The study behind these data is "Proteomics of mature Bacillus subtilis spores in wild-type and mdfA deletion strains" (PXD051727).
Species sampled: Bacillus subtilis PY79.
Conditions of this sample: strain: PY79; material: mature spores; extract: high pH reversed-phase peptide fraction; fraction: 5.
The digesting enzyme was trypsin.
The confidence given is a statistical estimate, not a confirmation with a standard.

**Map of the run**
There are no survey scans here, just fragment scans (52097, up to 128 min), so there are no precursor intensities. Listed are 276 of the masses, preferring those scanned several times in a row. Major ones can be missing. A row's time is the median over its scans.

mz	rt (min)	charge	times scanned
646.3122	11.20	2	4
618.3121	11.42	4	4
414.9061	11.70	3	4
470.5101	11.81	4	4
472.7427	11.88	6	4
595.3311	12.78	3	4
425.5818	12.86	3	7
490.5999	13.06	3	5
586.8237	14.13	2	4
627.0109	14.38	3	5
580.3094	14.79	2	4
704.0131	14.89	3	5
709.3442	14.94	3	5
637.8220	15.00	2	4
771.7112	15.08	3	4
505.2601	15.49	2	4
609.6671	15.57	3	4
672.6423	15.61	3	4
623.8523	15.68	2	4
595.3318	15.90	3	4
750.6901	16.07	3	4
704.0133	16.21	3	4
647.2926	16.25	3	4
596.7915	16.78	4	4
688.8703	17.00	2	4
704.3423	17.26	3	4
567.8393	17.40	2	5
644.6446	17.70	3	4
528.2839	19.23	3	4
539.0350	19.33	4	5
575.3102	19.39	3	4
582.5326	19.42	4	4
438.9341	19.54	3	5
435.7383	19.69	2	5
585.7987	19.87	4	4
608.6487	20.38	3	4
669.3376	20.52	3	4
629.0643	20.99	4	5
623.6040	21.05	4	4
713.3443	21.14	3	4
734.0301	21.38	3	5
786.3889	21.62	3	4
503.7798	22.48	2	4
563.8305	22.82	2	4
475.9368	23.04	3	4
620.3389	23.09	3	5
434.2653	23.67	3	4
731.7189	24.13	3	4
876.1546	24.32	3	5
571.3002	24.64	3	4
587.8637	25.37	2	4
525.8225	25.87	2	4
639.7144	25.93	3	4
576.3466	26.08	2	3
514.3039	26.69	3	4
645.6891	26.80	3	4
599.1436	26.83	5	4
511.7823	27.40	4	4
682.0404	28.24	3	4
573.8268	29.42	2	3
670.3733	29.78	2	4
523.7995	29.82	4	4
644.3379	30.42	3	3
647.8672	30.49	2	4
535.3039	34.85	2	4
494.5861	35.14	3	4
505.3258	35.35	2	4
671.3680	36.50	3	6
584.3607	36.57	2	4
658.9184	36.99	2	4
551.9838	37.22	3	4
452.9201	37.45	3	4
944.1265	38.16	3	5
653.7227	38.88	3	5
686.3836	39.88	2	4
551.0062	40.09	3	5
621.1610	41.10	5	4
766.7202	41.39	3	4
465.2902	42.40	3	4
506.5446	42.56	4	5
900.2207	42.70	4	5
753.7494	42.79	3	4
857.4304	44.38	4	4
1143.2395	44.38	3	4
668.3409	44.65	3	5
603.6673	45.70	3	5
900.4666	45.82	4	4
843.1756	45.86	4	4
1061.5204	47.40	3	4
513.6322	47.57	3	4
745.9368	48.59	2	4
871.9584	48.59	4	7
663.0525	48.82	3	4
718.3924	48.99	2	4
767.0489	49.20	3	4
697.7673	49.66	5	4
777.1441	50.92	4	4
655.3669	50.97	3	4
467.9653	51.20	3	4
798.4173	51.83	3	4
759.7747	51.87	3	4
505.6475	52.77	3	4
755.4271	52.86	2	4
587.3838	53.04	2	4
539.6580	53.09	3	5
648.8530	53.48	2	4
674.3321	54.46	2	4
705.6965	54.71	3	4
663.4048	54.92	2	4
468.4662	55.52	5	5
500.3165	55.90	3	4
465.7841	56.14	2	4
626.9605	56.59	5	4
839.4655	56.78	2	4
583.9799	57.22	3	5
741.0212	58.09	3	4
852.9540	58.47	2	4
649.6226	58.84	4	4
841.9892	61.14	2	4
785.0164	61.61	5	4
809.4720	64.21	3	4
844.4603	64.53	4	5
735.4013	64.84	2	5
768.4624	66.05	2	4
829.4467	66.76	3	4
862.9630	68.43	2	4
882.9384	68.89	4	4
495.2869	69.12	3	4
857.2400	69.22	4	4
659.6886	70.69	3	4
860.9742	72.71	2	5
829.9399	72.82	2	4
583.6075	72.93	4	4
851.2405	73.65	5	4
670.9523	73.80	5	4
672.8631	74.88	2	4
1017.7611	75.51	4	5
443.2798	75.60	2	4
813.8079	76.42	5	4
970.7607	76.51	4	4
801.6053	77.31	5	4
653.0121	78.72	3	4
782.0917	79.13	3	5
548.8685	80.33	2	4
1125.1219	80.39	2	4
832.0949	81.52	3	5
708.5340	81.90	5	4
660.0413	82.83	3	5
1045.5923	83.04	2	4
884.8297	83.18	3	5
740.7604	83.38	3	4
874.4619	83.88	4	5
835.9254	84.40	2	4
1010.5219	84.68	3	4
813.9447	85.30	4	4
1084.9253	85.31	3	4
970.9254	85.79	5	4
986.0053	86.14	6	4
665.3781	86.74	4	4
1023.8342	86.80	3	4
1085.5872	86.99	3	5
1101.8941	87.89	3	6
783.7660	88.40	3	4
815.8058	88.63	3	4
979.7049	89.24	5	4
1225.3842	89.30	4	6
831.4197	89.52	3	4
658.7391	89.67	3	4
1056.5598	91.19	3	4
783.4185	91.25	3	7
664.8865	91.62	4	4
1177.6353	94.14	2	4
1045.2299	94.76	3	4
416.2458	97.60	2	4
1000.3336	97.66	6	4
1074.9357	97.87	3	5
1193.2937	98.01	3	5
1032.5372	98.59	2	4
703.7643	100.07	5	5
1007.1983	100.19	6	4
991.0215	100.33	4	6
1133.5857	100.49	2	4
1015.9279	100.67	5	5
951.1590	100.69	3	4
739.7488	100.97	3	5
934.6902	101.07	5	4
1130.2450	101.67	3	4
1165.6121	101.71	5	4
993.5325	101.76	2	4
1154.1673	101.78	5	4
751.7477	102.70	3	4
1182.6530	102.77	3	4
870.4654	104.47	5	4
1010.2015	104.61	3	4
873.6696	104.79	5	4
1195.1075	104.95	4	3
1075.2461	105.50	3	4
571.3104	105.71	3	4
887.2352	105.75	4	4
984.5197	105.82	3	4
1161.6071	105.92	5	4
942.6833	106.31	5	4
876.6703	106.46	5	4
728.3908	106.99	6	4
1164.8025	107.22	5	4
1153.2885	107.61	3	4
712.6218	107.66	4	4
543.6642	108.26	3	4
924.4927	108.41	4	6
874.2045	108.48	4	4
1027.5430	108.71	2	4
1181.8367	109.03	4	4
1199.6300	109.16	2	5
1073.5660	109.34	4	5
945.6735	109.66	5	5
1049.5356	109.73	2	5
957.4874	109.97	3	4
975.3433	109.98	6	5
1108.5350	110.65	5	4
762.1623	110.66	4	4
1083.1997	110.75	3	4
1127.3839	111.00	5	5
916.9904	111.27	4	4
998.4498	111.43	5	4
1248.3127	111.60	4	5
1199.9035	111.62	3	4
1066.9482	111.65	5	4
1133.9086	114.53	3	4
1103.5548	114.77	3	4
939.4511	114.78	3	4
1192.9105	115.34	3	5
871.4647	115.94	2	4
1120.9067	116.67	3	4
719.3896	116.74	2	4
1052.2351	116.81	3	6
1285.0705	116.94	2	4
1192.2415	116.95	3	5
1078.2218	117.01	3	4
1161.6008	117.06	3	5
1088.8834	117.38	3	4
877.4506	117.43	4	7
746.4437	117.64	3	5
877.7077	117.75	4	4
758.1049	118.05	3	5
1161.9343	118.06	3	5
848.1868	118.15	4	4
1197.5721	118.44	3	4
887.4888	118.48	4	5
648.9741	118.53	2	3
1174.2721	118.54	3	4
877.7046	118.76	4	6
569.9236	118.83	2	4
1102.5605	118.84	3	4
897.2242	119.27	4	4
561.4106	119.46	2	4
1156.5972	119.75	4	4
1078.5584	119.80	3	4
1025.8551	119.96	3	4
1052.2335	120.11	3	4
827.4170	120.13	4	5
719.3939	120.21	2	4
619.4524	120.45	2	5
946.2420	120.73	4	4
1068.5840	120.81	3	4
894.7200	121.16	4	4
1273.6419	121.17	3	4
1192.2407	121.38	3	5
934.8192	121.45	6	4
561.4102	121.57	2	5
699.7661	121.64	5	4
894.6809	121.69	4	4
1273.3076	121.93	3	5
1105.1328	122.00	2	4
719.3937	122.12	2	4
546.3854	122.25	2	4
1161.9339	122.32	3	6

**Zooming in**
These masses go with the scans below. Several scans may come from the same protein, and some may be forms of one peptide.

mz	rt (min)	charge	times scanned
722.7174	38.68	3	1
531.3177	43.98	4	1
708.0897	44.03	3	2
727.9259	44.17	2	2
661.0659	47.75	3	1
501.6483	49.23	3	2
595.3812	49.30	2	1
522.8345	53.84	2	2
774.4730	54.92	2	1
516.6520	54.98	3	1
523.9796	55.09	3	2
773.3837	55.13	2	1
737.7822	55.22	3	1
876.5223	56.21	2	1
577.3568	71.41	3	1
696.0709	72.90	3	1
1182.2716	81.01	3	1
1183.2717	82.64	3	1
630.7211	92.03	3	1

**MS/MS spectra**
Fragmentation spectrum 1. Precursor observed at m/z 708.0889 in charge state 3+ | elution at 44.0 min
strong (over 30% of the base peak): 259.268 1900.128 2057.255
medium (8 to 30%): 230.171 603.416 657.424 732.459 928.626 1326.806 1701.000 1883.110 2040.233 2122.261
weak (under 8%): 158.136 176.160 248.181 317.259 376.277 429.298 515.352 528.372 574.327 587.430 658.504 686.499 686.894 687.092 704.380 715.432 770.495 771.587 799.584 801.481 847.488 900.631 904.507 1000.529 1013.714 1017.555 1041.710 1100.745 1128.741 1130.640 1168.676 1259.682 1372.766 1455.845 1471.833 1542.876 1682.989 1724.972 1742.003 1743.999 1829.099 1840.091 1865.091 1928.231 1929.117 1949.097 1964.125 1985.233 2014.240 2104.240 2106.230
Peaks accounted for:
230.171  intact tag
376.277  y1
515.352  y2-17
587.430  b1
603.416  y3
658.504  a2
686.499  b2
715.432  y4-17
732.459  y4
771.587  a3
799.584  b3
847.488  y5
900.631  a4
928.626  b4
1013.714  a5
1017.555  y7-64
1041.710  b5
1100.745  a6
1128.741  b6
1130.640  y8-64
1259.682  y9-64
1326.806  b8-64
1372.766  y10-64
1455.845  b9-64
1471.833  y11-64
1682.989  b11-64
2122.261  p
Best match: [+229.1629]-K[+229.1629]VIELSM[+15.9949]DEARK[+229.1629] (0.99)

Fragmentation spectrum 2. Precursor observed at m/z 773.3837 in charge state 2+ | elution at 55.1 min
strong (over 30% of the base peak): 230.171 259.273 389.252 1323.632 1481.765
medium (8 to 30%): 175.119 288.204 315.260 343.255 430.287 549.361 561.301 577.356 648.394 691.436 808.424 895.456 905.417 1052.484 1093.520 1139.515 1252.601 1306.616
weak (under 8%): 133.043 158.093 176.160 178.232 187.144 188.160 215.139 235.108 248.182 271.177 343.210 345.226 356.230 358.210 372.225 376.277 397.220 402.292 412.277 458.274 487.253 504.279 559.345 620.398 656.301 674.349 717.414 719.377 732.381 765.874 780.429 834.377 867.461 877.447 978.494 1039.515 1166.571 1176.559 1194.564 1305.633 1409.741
Peaks accounted for:
133.043  imm C(cam)
158.093  y1-17
175.119  y1
230.171  intact tag
271.177  y2-17
288.204  y2
315.260  a1
343.255  b1
372.225  y3-17
389.252  y3
402.292  a2
412.277  b2-18
430.287  b2
487.253  y4-17
504.279  y4
549.361  a3
559.345  b3-18
577.356  b3
620.398  a4
648.394  b4
674.349  y6-64
780.429  a5
808.424  b5
834.377  y7-64
867.461  a6
877.447  b6-18
895.456  b6
905.417  y8-64
978.494  b7-64
1052.484  y9-64
1093.520  b8-64
1139.515  b8-18
1194.564  b9-64
Best match: [+229.1629]-LSFAC[+57.0215]SM[+15.9949]DTLR (0.99)

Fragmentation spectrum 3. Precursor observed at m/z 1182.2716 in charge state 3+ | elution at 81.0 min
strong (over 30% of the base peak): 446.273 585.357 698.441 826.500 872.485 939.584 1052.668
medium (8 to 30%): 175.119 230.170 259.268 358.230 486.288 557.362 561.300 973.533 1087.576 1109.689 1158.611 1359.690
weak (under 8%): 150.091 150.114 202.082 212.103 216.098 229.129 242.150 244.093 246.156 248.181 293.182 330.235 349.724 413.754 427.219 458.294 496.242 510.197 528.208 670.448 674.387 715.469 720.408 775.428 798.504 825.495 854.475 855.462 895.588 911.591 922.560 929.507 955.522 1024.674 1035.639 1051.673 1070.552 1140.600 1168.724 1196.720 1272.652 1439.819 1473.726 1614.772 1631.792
Peaks accounted for:
175.119  y1
202.082  int(SN)
216.098  int(TN)
229.129  y2-17
230.170  intact tag
242.150  int(LQ)
244.093  int(NE)
246.156  y2
330.235  a1
358.230  b1
427.219  int(PTLD)
446.273  y4
458.294  a2
486.288  b2
557.362  a3
561.300  y5
585.357  b3
670.448  a4
674.387  y6
698.441  b4
775.428  y7
798.504  a5
826.500  b5
854.475  y8-18
855.462  y8-17
872.485  y8
911.591  a6
922.560  b6-17
939.584  b6
955.522  y9-18
973.533  y9
1024.674  a7
1035.639  b7-17
1052.668  b7
1070.552  y10-17
1087.576  y10
1109.689  b8
1140.600  y11-18
1158.611  y11
1168.724  a9
1196.720  b9
1272.652  y12
1359.690  y13
1439.819  b11
1473.726  y14
1614.772  y16-17
1631.792  y16
Best match: [+229.1629]-QQVLQLLGSNETGSSAAGTNSNANTPTLDSLAR (0.99)

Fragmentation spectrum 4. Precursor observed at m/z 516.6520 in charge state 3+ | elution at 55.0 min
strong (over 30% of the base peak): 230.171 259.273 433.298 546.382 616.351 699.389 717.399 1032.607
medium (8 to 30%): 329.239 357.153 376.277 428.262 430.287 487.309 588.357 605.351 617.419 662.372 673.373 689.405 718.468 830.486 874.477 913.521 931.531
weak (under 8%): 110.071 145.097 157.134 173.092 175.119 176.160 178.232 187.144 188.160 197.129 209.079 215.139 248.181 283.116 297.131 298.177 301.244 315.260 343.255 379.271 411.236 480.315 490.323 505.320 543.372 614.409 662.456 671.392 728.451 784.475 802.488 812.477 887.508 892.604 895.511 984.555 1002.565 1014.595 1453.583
Peaks accounted for:
145.097  int(TA-28)
173.092  int(TA)
187.144  int(TI-28)
197.129  int(TI-18)
215.139  int(TI)
230.171  intact tag
301.244  a1
329.239  b1
376.277  y1
430.287  b2
433.298  y2
487.309  b3
546.382  y3
588.357  a4
616.351  b4
617.419  y4
689.405  a5
699.389  b5-18
717.399  b5
718.468  y5
802.488  a6
812.477  b6-18
830.486  b6
913.521  b7-18
931.531  b7
984.555  b8-18
1002.565  b8
Best match: [+229.1629]-VTGETITAIGK[+229.1629] (0.99)

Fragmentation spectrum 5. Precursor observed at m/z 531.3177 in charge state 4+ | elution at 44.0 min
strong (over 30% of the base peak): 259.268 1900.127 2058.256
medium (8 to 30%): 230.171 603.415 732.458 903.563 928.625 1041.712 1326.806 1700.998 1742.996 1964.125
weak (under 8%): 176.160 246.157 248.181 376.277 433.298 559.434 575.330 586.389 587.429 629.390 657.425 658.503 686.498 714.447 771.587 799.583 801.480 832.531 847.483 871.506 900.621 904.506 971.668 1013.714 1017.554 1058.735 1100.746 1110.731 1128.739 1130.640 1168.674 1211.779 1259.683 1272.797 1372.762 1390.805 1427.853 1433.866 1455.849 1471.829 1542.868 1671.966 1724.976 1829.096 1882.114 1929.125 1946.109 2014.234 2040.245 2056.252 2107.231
The same neutral mass as scan 1, at another charge and at about the same time. Recurring here: scan 1's b3, b4, b5, b6, y1, y3, y4 and y5.
Peaks accounted for:
230.171  intact tag
376.277  y1
559.434  a1
586.389  y3-17
587.429  b1
603.415  y3
629.390  b7-18^2
658.503  a2
686.498  b2
714.447  y4-18
732.458  y4
771.587  a3
799.583  b3
847.483  y5
928.625  b4
1013.714  a5
1017.554  y7-64
1041.712  b5
1100.746  a6
1110.731  b6-18
1128.739  b6
1130.640  y8-64
1211.779  b7-64
1259.683  y9-64
1326.806  b8-64
1372.762  y10-64
1390.805  b8
1455.849  b9-64
1471.829  y11-64
Best match: [+229.1629]-K[+229.1629]VIELSM[+15.9949]DEARK[+229.1629] (0.99)

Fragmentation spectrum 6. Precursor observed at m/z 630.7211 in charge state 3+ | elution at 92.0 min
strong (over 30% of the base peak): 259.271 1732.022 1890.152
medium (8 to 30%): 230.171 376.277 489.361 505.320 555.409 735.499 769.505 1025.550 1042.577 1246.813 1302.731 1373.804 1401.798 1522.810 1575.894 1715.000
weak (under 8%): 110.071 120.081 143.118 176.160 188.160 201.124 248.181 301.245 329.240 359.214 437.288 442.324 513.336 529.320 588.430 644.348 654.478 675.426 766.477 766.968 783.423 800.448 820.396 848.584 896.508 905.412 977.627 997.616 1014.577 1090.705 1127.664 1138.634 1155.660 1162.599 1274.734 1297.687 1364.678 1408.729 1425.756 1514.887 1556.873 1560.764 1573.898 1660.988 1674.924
Peaks accounted for:
120.081  imm F
230.171  intact tag
359.214  b1
376.277  y1
489.361  y2
529.320  b3
588.430  y3
644.348  b4
735.499  y4
766.477  y11^2
783.423  b5-17
800.448  b5
848.584  y5
896.508  b6-17
977.627  y6
1014.577  a7
1025.550  b7-17
1042.577  b7
1090.705  y7
1127.664  a8
1138.634  b8-17
1155.660  b8
1246.813  y8
1274.734  a9
1302.731  b9
1373.804  a10
1401.798  b10
1514.887  b11
1890.152  p
Best match: [+229.1629]-EGLDRLELFVLK[+229.1629] (0.99)

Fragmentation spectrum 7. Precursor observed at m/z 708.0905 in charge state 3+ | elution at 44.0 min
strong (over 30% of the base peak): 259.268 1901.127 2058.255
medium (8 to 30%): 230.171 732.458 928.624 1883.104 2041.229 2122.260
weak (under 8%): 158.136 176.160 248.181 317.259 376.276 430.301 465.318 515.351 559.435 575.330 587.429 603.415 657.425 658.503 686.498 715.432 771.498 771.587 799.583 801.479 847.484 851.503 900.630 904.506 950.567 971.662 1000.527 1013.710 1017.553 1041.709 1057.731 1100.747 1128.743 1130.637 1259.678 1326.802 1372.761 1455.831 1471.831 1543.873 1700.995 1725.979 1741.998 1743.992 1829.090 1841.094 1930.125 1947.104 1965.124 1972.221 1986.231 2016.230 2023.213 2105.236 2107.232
Same precursor as scan 1 and at about the same time. Shared peaks include scan 1's b3, b4, b5, b6, y1, y3, y4 and y5.
Peaks accounted for:
230.171  intact tag
376.276  y1
515.351  y2-17
559.435  a1
587.429  b1
603.415  y3
658.503  a2
686.498  b2
715.432  y4-17
732.458  y4
771.587  a3
799.583  b3
847.484  y5
900.630  a4
928.624  b4
1013.710  a5
1017.553  y7-64
1041.709  b5
1100.747  a6
1128.743  b6
1130.637  y8-64
1259.678  y9-64
1326.802  b8-64
1372.761  y10-64
1471.831  y11-64
2122.260  p
Best match: [+229.1629]-K[+229.1629]VIELSM[+15.9949]DEARK[+229.1629] (0.99)

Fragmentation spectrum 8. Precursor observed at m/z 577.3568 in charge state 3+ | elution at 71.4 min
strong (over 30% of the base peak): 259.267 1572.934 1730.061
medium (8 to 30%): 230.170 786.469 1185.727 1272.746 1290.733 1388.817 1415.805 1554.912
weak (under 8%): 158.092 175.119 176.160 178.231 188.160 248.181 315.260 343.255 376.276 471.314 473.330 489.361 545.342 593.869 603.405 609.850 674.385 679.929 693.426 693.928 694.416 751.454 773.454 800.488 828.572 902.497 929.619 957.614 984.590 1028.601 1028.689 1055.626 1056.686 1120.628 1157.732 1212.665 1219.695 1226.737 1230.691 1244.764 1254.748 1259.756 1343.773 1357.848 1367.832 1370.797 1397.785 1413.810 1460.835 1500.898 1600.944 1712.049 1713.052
Peaks accounted for:
158.092  y1-17
175.119  y1
230.170  intact tag
315.260  a1
343.255  b1
471.314  b2
545.342  y5
674.385  y6
693.426  b8^2
694.416  y10^2
773.454  y7
828.572  b3
902.497  y8
929.619  a4
957.614  b4
1028.689  a5
1056.686  b5
1157.732  a6
1185.727  b6
1254.748  b7-18
1259.756  y9
1367.832  b8-18
1370.797  y10-17
1730.061  p
Best match: [+229.1629]-IQK[+229.1629]EVESLIGR (0.99)

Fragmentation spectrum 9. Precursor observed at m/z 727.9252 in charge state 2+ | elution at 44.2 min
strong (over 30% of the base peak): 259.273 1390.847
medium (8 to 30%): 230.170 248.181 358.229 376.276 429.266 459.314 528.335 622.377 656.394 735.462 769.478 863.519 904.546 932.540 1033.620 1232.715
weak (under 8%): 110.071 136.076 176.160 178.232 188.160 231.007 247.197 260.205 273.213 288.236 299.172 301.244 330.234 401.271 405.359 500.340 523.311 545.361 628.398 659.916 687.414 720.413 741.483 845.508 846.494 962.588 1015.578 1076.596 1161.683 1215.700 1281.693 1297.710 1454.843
Peaks accounted for:
136.076  imm Y
230.170  intact tag
299.172  int(AVQ)
330.234  a1
358.229  b1
376.276  y1
401.271  a2
429.266  b2
459.314  y2-64
500.340  a3
523.311  y2
528.335  b3
622.377  y3-64
628.398  a4
656.394  b4
735.462  y4-64
741.483  a5
769.478  b5
863.519  y5-64
904.546  a6
932.540  b6
962.588  y6-64
1015.578  b7-64
1033.620  y7-64
1454.843  p
Best match: [+229.1629]-QAVQLYM[+15.9949]K[+229.1629] (0.99)

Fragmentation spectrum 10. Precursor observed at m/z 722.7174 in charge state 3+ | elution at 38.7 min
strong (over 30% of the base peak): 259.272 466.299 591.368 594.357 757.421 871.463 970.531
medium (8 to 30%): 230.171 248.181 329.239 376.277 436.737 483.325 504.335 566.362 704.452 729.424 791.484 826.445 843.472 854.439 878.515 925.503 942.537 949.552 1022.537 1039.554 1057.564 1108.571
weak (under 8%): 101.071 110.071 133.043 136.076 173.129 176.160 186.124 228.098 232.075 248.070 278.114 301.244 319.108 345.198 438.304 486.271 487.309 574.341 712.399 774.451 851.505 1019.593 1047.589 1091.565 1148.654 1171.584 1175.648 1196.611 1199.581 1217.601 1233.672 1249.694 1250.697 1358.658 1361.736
Peaks accounted for:
101.071  imm Q
110.071  imm H
133.043  imm C(cam)
136.076  imm Y
230.171  intact tag
232.075  int(C[+57.0215]A)
248.070  int(SC[+57.0215])
278.114  int(YN)
301.244  a1
319.108  int(SC[+57.0215]A)
329.239  b1
376.277  y1
438.304  a2
466.299  b2
487.309  y2-17
504.335  y2
566.362  a3
574.341  y3-17
591.368  y3
594.357  b3
704.452  y4
729.424  a4
757.421  b4
774.451  y5-17
791.484  y5
843.472  a5
854.439  b5-17
871.463  b5
878.515  y6
942.537  a6
949.552  y7
970.531  b6
1039.554  b7-18
1057.564  b7
1091.565  y8-18
1196.611  y9
1199.581  b8-18
1217.601  b8
Best match: [+229.1629]-VHQYNVSC[+57.0215]ASSISQK[+229.1629] (0.99)

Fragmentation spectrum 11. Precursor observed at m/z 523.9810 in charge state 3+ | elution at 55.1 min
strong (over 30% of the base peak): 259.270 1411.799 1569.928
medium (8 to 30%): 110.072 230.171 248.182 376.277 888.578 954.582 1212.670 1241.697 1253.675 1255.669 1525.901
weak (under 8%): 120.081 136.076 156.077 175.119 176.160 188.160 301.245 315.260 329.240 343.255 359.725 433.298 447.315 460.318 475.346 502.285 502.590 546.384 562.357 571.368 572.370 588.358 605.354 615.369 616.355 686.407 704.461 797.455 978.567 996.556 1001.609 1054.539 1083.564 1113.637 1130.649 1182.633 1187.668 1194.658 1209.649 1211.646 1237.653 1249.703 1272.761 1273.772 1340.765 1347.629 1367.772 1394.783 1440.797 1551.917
Peaks accounted for: none
Best match: unidentified

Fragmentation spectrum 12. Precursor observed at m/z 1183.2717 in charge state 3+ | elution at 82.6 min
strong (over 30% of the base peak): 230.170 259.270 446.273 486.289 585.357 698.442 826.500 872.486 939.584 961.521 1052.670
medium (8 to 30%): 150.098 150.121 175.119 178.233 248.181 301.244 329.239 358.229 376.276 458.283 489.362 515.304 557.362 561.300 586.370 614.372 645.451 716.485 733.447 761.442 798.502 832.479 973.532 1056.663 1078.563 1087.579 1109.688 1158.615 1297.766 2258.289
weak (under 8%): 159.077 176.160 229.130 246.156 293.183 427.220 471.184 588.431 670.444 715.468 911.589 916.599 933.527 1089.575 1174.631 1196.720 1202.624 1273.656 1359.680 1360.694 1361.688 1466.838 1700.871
Peaks accounted for:
159.077  int(TG)
175.119  y1
229.130  y2-17
230.170  intact tag
246.156  y2
358.229  b1
427.220  int(PTLD)
446.273  y4
486.289  b2
557.362  a3
561.300  y5
585.357  b3
670.444  a4
698.442  b4
798.502  a5
826.500  b5
872.486  y8
911.589  a6
939.584  b6
973.532  y9
1052.670  b7
1087.579  y10
1109.688  b8
1158.615  y11
1196.720  b9
Best match: [+229.1629]-QQVLQLLGSNETGSSAAGTNSN[+0.9840]ANTPTLDSLAR as its M+2 isotope (0.40) / [+229.1629]-QQVLQLLGSNETGSSAAGTNSNANTPTLDSLAR as its M+3 isotope (0.15) / [+229.1629]-QQVLQLLGSNETGSSAAGTN[+0.9840]SNANTPTLDSLAR as its M+2 isotope (0.15) / [+229.1629]-QQVLQLLGSN[+0.9840]ETGSSAAGTNSNANTPTLDSLAR as its M+2 isotope (0.15)

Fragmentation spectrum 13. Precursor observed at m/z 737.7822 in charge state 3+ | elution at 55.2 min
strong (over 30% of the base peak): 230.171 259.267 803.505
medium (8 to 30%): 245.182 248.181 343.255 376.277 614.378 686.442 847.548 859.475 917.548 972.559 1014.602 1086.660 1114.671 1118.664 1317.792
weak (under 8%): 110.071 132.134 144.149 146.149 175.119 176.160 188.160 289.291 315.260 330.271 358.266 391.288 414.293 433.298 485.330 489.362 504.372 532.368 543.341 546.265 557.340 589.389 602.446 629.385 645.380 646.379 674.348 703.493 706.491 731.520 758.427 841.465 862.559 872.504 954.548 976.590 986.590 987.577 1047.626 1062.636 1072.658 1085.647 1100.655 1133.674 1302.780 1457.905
Peaks accounted for:
230.171  intact tag
358.266  y1-18
376.277  y1
433.298  y2
532.368  y3
557.340  b6^2
589.389  y4
686.442  y5
803.505  b3
872.504  y7
917.548  b4
1014.602  b5
Best match: [+229.1629]-TK[+229.1629]N[+0.9840]NPVLIGEPGVGK[+229.1629] (0.95)

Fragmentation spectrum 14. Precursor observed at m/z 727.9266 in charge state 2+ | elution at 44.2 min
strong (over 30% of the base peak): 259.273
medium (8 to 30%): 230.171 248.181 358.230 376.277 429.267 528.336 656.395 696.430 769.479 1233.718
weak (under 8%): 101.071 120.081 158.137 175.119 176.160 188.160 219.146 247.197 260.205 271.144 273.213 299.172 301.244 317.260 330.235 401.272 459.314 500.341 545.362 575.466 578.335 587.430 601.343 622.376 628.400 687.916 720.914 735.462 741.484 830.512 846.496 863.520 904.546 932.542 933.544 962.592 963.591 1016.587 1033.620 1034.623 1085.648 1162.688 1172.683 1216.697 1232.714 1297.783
Same precursor as scan 9 and at about the same time. Shared peaks include that scan's b1, b2, b3, b4, b5, b6 and y1.
Peaks accounted for:
101.071  imm Q
230.171  intact tag
299.172  int(AVQ)
330.235  a1
358.230  b1
376.277  y1
401.272  a2
429.267  b2
459.314  y2-64
500.341  a3
528.336  b3
622.376  y3-64
628.400  a4
656.395  b4
735.462  y4-64
741.484  a5
769.479  b5
863.520  y5-64
904.546  a6
932.542  b6
962.592  y6-64
Best match: [+229.1629]-QAVQLYM[+15.9949]K[+229.1629] (0.99)

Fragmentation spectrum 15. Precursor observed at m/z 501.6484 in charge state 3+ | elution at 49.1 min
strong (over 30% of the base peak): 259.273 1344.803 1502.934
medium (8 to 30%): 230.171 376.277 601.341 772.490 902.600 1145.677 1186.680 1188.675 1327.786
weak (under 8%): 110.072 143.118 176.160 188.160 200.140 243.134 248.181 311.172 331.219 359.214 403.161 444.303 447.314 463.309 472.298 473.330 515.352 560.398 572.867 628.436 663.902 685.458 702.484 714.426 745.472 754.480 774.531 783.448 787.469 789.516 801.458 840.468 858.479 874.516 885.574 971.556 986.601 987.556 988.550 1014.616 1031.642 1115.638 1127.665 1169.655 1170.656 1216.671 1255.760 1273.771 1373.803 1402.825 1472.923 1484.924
Peaks accounted for:
230.171  intact tag
331.219  a1
359.214  b1
376.277  y1
444.303  a2
472.298  b2
515.352  y2-17
572.867  y8^2
601.341  b3
628.436  y3-17
685.458  y4-17
702.484  y4
714.426  b4
772.490  y5-17
783.448  b5-18
789.516  y5
801.458  b5
840.468  b6-18
858.479  b6
885.574  y6-17
902.600  y6
971.556  b7
1014.616  y7-17
1031.642  y7
1127.665  b8
1502.934  p
Best match: [+229.1629]-EIEISGIRK[+229.1629] (0.99)

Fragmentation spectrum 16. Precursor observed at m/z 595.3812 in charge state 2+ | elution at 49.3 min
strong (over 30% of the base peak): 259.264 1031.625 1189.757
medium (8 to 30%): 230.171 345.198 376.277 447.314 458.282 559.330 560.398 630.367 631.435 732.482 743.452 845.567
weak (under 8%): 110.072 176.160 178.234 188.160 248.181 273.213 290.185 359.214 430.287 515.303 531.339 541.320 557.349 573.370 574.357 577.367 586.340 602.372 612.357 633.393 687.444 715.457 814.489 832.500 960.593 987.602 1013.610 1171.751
Peaks accounted for:
230.171  intact tag
345.198  b1
376.277  y1
430.287  a2
447.314  y2
458.282  b2
531.339  a3
541.320  b3-18
559.330  b3
560.398  y3
602.372  a4
612.357  b4-18
630.367  b4
631.435  y4
715.457  y5-17
732.482  y5
743.452  b5
814.489  b6
845.567  y6
1189.757  p
Best match: [+229.1629]-DLTAIAK[+229.1629] (0.99)

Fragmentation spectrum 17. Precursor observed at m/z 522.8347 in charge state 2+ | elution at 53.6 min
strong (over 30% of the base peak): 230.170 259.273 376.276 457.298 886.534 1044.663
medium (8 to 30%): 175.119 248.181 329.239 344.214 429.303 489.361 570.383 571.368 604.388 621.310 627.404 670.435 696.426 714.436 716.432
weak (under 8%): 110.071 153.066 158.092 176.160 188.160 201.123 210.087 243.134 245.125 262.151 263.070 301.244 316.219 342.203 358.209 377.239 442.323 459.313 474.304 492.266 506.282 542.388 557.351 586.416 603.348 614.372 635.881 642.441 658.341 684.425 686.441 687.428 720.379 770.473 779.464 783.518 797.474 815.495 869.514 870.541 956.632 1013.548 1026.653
Peaks accounted for:
158.092  y1-17
175.119  y1
230.170  intact tag
245.125  y2-17
262.151  y2
301.244  a1
329.239  b1
358.209  y3-17
442.323  b2
474.304  y4
571.368  b3
603.348  y5
642.441  a4
670.435  b4
716.432  y6
783.518  b5
1044.663  p
Best match: [+229.1629]-VIEVLSR (0.99)

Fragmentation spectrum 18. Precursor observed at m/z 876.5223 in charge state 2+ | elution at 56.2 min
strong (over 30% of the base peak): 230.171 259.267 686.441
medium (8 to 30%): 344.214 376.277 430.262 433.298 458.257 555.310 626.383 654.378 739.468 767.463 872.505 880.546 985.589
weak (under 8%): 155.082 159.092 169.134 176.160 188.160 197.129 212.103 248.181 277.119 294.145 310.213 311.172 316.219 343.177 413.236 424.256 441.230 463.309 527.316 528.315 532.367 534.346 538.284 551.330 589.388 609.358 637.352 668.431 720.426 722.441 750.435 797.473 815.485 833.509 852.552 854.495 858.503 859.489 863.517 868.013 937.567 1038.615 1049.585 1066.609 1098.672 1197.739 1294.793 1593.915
Against scan 13, this peptide measures about 459.29 Da lighter. Recurring here: that scan's y1, y2, y3, y4, y5 and y7. Shifted by that mass: scan 13's b3 to 344.214 (b1 here), b4 to 458.257 (b2 here), b5 to 555.310 (b3 here).
Peaks accounted for:
155.082  int(PG)
169.134  int(PV-28)
197.129  int(PV)
212.103  int(NP)
230.171  intact tag
310.213  int(PVL)
311.172  int(NPV)
316.219  a1
344.214  b1
376.277  y1
424.256  int(NPVL)
430.262  a2
433.298  y2
441.230  b2-17
458.257  b2
527.316  a3
532.367  y3
538.284  b3-17
555.310  b3
589.388  y4
609.358  int(PVLIGE)
626.383  a4
637.352  b4-17
654.378  b4
686.441  y5
739.468  a5
750.435  b5-17
767.463  b5
797.473  y6-18
815.485  y6
852.552  a6
854.495  y7-18
863.517  b6-17
868.013  p-17^2
872.505  y7
880.546  b6
937.567  b7
985.589  y8
1038.615  a8
1049.585  b8-17
1066.609  b8
1098.672  y9
1197.739  y10
1294.793  y11
Best match: [+229.1629]-NNPVLIGEPGVGK[+229.1629] (0.99)

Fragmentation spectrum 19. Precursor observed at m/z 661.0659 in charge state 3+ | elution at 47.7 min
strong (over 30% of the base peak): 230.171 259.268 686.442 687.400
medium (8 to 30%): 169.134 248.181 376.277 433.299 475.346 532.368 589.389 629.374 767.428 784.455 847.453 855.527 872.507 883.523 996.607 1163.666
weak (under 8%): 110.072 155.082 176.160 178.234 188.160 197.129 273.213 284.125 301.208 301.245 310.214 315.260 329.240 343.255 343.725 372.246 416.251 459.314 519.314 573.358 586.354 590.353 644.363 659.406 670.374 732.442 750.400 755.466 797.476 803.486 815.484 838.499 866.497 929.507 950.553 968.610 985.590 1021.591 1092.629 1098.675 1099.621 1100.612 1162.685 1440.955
Compared with scan 18, the neutral mass is about 229.15 Da heavier. Recurring here: scan 18's y2, y3, y4, y5, y6, y7, y8 and y9. Moved by the same mass: scan 18's b1 to 573.358 (b3 here), b2 to 687.400 (b4 here), b3 to 784.455 (b5 here), b4 to 883.523 (b6 here), b5 to 996.607 (b7 here).
Peaks accounted for:
155.082  int(PG)
169.134  int(PV-28)
197.129  int(PV)
230.171  intact tag
284.125  int(GEP)
310.214  int(PVL)
343.725  y5^2
376.277  y1
433.299  y2
459.314  b2
532.368  y3
573.358  b3
586.354  int(K[+229.1629]NN)
589.389  y4
659.406  a4
670.374  b4-17
686.442  y5
687.400  b4
767.428  b5-17
784.455  b5
797.476  y6-18
815.484  y6
855.527  a6
866.497  b6-17
872.507  y7
883.523  b6
968.610  a7
985.590  y8
996.607  b7
1098.675  y9
Best match: TK[+229.1629]NNPVLIGEPGVGK[+229.1629] (0.99)

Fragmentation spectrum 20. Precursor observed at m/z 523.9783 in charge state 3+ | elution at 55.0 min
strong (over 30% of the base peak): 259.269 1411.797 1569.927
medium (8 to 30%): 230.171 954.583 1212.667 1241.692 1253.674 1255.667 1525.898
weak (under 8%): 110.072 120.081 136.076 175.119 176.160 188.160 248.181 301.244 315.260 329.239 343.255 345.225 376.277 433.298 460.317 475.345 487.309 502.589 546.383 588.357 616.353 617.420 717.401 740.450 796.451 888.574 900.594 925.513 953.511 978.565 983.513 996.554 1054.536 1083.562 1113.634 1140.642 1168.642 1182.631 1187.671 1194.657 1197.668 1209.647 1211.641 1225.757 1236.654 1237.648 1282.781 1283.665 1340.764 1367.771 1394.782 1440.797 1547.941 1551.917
Peaks accounted for: none
Best match: unknown

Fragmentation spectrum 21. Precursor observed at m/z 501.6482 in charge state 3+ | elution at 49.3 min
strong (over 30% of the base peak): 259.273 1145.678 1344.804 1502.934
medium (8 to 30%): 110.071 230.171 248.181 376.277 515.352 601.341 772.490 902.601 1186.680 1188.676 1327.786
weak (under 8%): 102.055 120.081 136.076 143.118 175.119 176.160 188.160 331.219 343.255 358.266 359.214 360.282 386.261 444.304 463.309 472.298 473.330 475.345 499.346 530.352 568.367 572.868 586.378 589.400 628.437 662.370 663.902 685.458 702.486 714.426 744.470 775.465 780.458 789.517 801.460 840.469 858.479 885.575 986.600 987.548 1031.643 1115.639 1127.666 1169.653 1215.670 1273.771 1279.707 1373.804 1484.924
Same precursor as scan 15 and at about the same time. Shared peaks include scan 15's b6, b8, y1, y4, y5, y6, y7 and y8^2.
Peaks accounted for:
102.055  imm E
230.171  intact tag
331.219  a1
358.266  y1-18
359.214  b1
376.277  y1
386.261  y5-18^2
444.304  a2
472.298  b2
515.352  y2-17
572.868  y8^2
601.341  b3
628.437  y3-17
685.458  y4-17
702.486  y4
714.426  b4
772.490  y5-17
789.517  y5
801.460  b5
840.469  b6-18
858.479  b6
885.575  y6-17
902.601  y6
1031.643  y7
1127.666  b8
1502.934  p
Best match: [+229.1629]-EIEISGIRK[+229.1629] (0.99)

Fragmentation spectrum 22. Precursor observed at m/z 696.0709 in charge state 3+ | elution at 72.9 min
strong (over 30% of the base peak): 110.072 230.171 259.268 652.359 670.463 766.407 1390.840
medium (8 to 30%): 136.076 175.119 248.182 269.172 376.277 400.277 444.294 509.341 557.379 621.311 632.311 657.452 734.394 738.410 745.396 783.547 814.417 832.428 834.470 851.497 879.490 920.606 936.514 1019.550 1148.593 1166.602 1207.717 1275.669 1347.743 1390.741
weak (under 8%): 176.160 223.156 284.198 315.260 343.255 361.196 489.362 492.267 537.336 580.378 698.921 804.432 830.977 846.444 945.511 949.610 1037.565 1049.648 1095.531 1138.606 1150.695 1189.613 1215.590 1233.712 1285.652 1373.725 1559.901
Peaks accounted for:
110.072  imm H
175.119  y1
230.171  intact tag
269.172  b3^2
284.198  int(LLG)
315.260  a1
343.255  b1
400.277  b2
444.294  y4
509.341  a3
537.336  b3
557.379  y5
652.359  b4
670.463  y6
738.410  a5
766.407  b5
783.547  y7
851.497  a6
879.490  b6
920.606  y8
936.514  b7
1019.550  b8-18
1037.565  b8
1049.648  y9
1138.606  a9
1148.593  b9-18
1150.695  y10
1166.602  b9
1207.717  y11
1285.652  b10-18
Best match: [+229.1629]-LGHN[+0.9840]NIGTEHILLGLVR (0.95)

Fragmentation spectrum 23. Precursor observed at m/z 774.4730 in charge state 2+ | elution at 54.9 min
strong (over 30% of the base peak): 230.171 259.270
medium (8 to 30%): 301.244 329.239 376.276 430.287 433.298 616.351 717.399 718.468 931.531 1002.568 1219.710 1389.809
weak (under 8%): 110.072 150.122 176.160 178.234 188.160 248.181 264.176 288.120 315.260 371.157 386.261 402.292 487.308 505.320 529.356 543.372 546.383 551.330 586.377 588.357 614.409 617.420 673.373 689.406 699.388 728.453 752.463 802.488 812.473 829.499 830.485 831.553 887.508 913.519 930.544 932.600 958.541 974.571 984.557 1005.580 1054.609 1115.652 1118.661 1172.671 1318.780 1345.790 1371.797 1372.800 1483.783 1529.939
The same neutral mass as scan 4, in a different charge state and at about the same time. Shared peaks include scan 4's b6, b7, b8, y1, y2, y3, y4 and y5.
Peaks accounted for:
230.171  intact tag
288.120  int(TGE)
301.244  a1
329.239  b1
376.276  y1
402.292  a2
430.287  b2
433.298  y2
487.308  b3
529.356  y3-17
546.383  y3
588.357  a4
616.351  b4
617.420  y4
689.406  a5
699.388  b5-18
717.399  b5
718.468  y5
802.488  a6
812.473  b6-18
830.485  b6
831.553  y6
913.519  b7-18
931.531  b7
932.600  y7
974.571  a8
984.557  b8-18
1002.568  b8
1115.652  b9
1118.661  y9
1172.671  b10
1219.710  y10
Best match: [+229.1629]-VTGETITAIGK[+229.1629] (0.99)

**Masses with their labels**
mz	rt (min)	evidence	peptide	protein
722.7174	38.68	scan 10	[+229.1629]-VHQYNVSC[+57.0215]ASSISQK[+229.1629]	dapX
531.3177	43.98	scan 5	[+229.1629]-K[+229.1629]VIELSM[+15.9949]DEARK[+229.1629]	clpC
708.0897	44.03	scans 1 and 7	[+229.1629]-K[+229.1629]VIELSM[+15.9949]DEARK[+229.1629]	clpC
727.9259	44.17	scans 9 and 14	[+229.1629]-QAVQLYM[+15.9949]K[+229.1629]	dapX
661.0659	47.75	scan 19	TK[+229.1629]NNPVLIGEPGVGK[+229.1629]	clpC
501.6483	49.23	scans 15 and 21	[+229.1629]-EIEISGIRK[+229.1629]	dapX
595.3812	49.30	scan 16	[+229.1629]-DLTAIAK[+229.1629]	clpC
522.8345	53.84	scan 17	[+229.1629]-VIEVLSR	clpC
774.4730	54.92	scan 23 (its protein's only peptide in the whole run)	[+229.1629]-VTGETITAIGK[+229.1629]	pyrC (rests on one peptide)
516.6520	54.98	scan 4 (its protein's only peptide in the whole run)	[+229.1629]-VTGETITAIGK[+229.1629]	pyrC (rests on one peptide)
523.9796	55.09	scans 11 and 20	unknown	-
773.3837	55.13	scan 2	[+229.1629]-LSFAC[+57.0215]SM[+15.9949]DTLR	dapX
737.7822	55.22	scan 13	[+229.1629]-TK[+229.1629]N[+0.9840]NPVLIGEPGVGK[+229.1629]	clpC
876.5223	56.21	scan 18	[+229.1629]-NNPVLIGEPGVGK[+229.1629]	clpC (or a close relative)
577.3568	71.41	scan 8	[+229.1629]-IQK[+229.1629]EVESLIGR	clpC
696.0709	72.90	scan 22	[+229.1629]-LGHN[+0.9840]NIGTEHILLGLVR	clpC
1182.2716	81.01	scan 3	[+229.1629]-QQVLQLLGSNETGSSAAGTNSNANTPTLDSLAR	clpC
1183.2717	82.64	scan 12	[+229.1629]-QQVLQLLGSNETGSSAAGTNSN[+0.9840]ANTPTLDSLAR as its M+2 isotope (uncertain)	clpC
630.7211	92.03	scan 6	[+229.1629]-EGLDRLELFVLK[+229.1629]	dapX

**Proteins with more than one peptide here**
- Scans 1, 3, 5, 7, 8, 12, 13, 16, 17, 18, 19 and 22: 8 peptides of Negative regulator of genetic competence ClpC/MecB (clpC, P37571). These scans cover residues 24-40, 60-70, 86-97, 136-175, 192-198 and 200-214 of its 810 residues. 1 of the peptides could also come from a close relative.
- Scans 2, 6, 9, 10, 14, 15 and 21: 5 peptides of Probable N-acetyl-LL-diaminopimelate aminotransferase (dapX, P16524). These scans cover residues 11-19, 72-79, 256-270 and 359-381 of its 393 residues.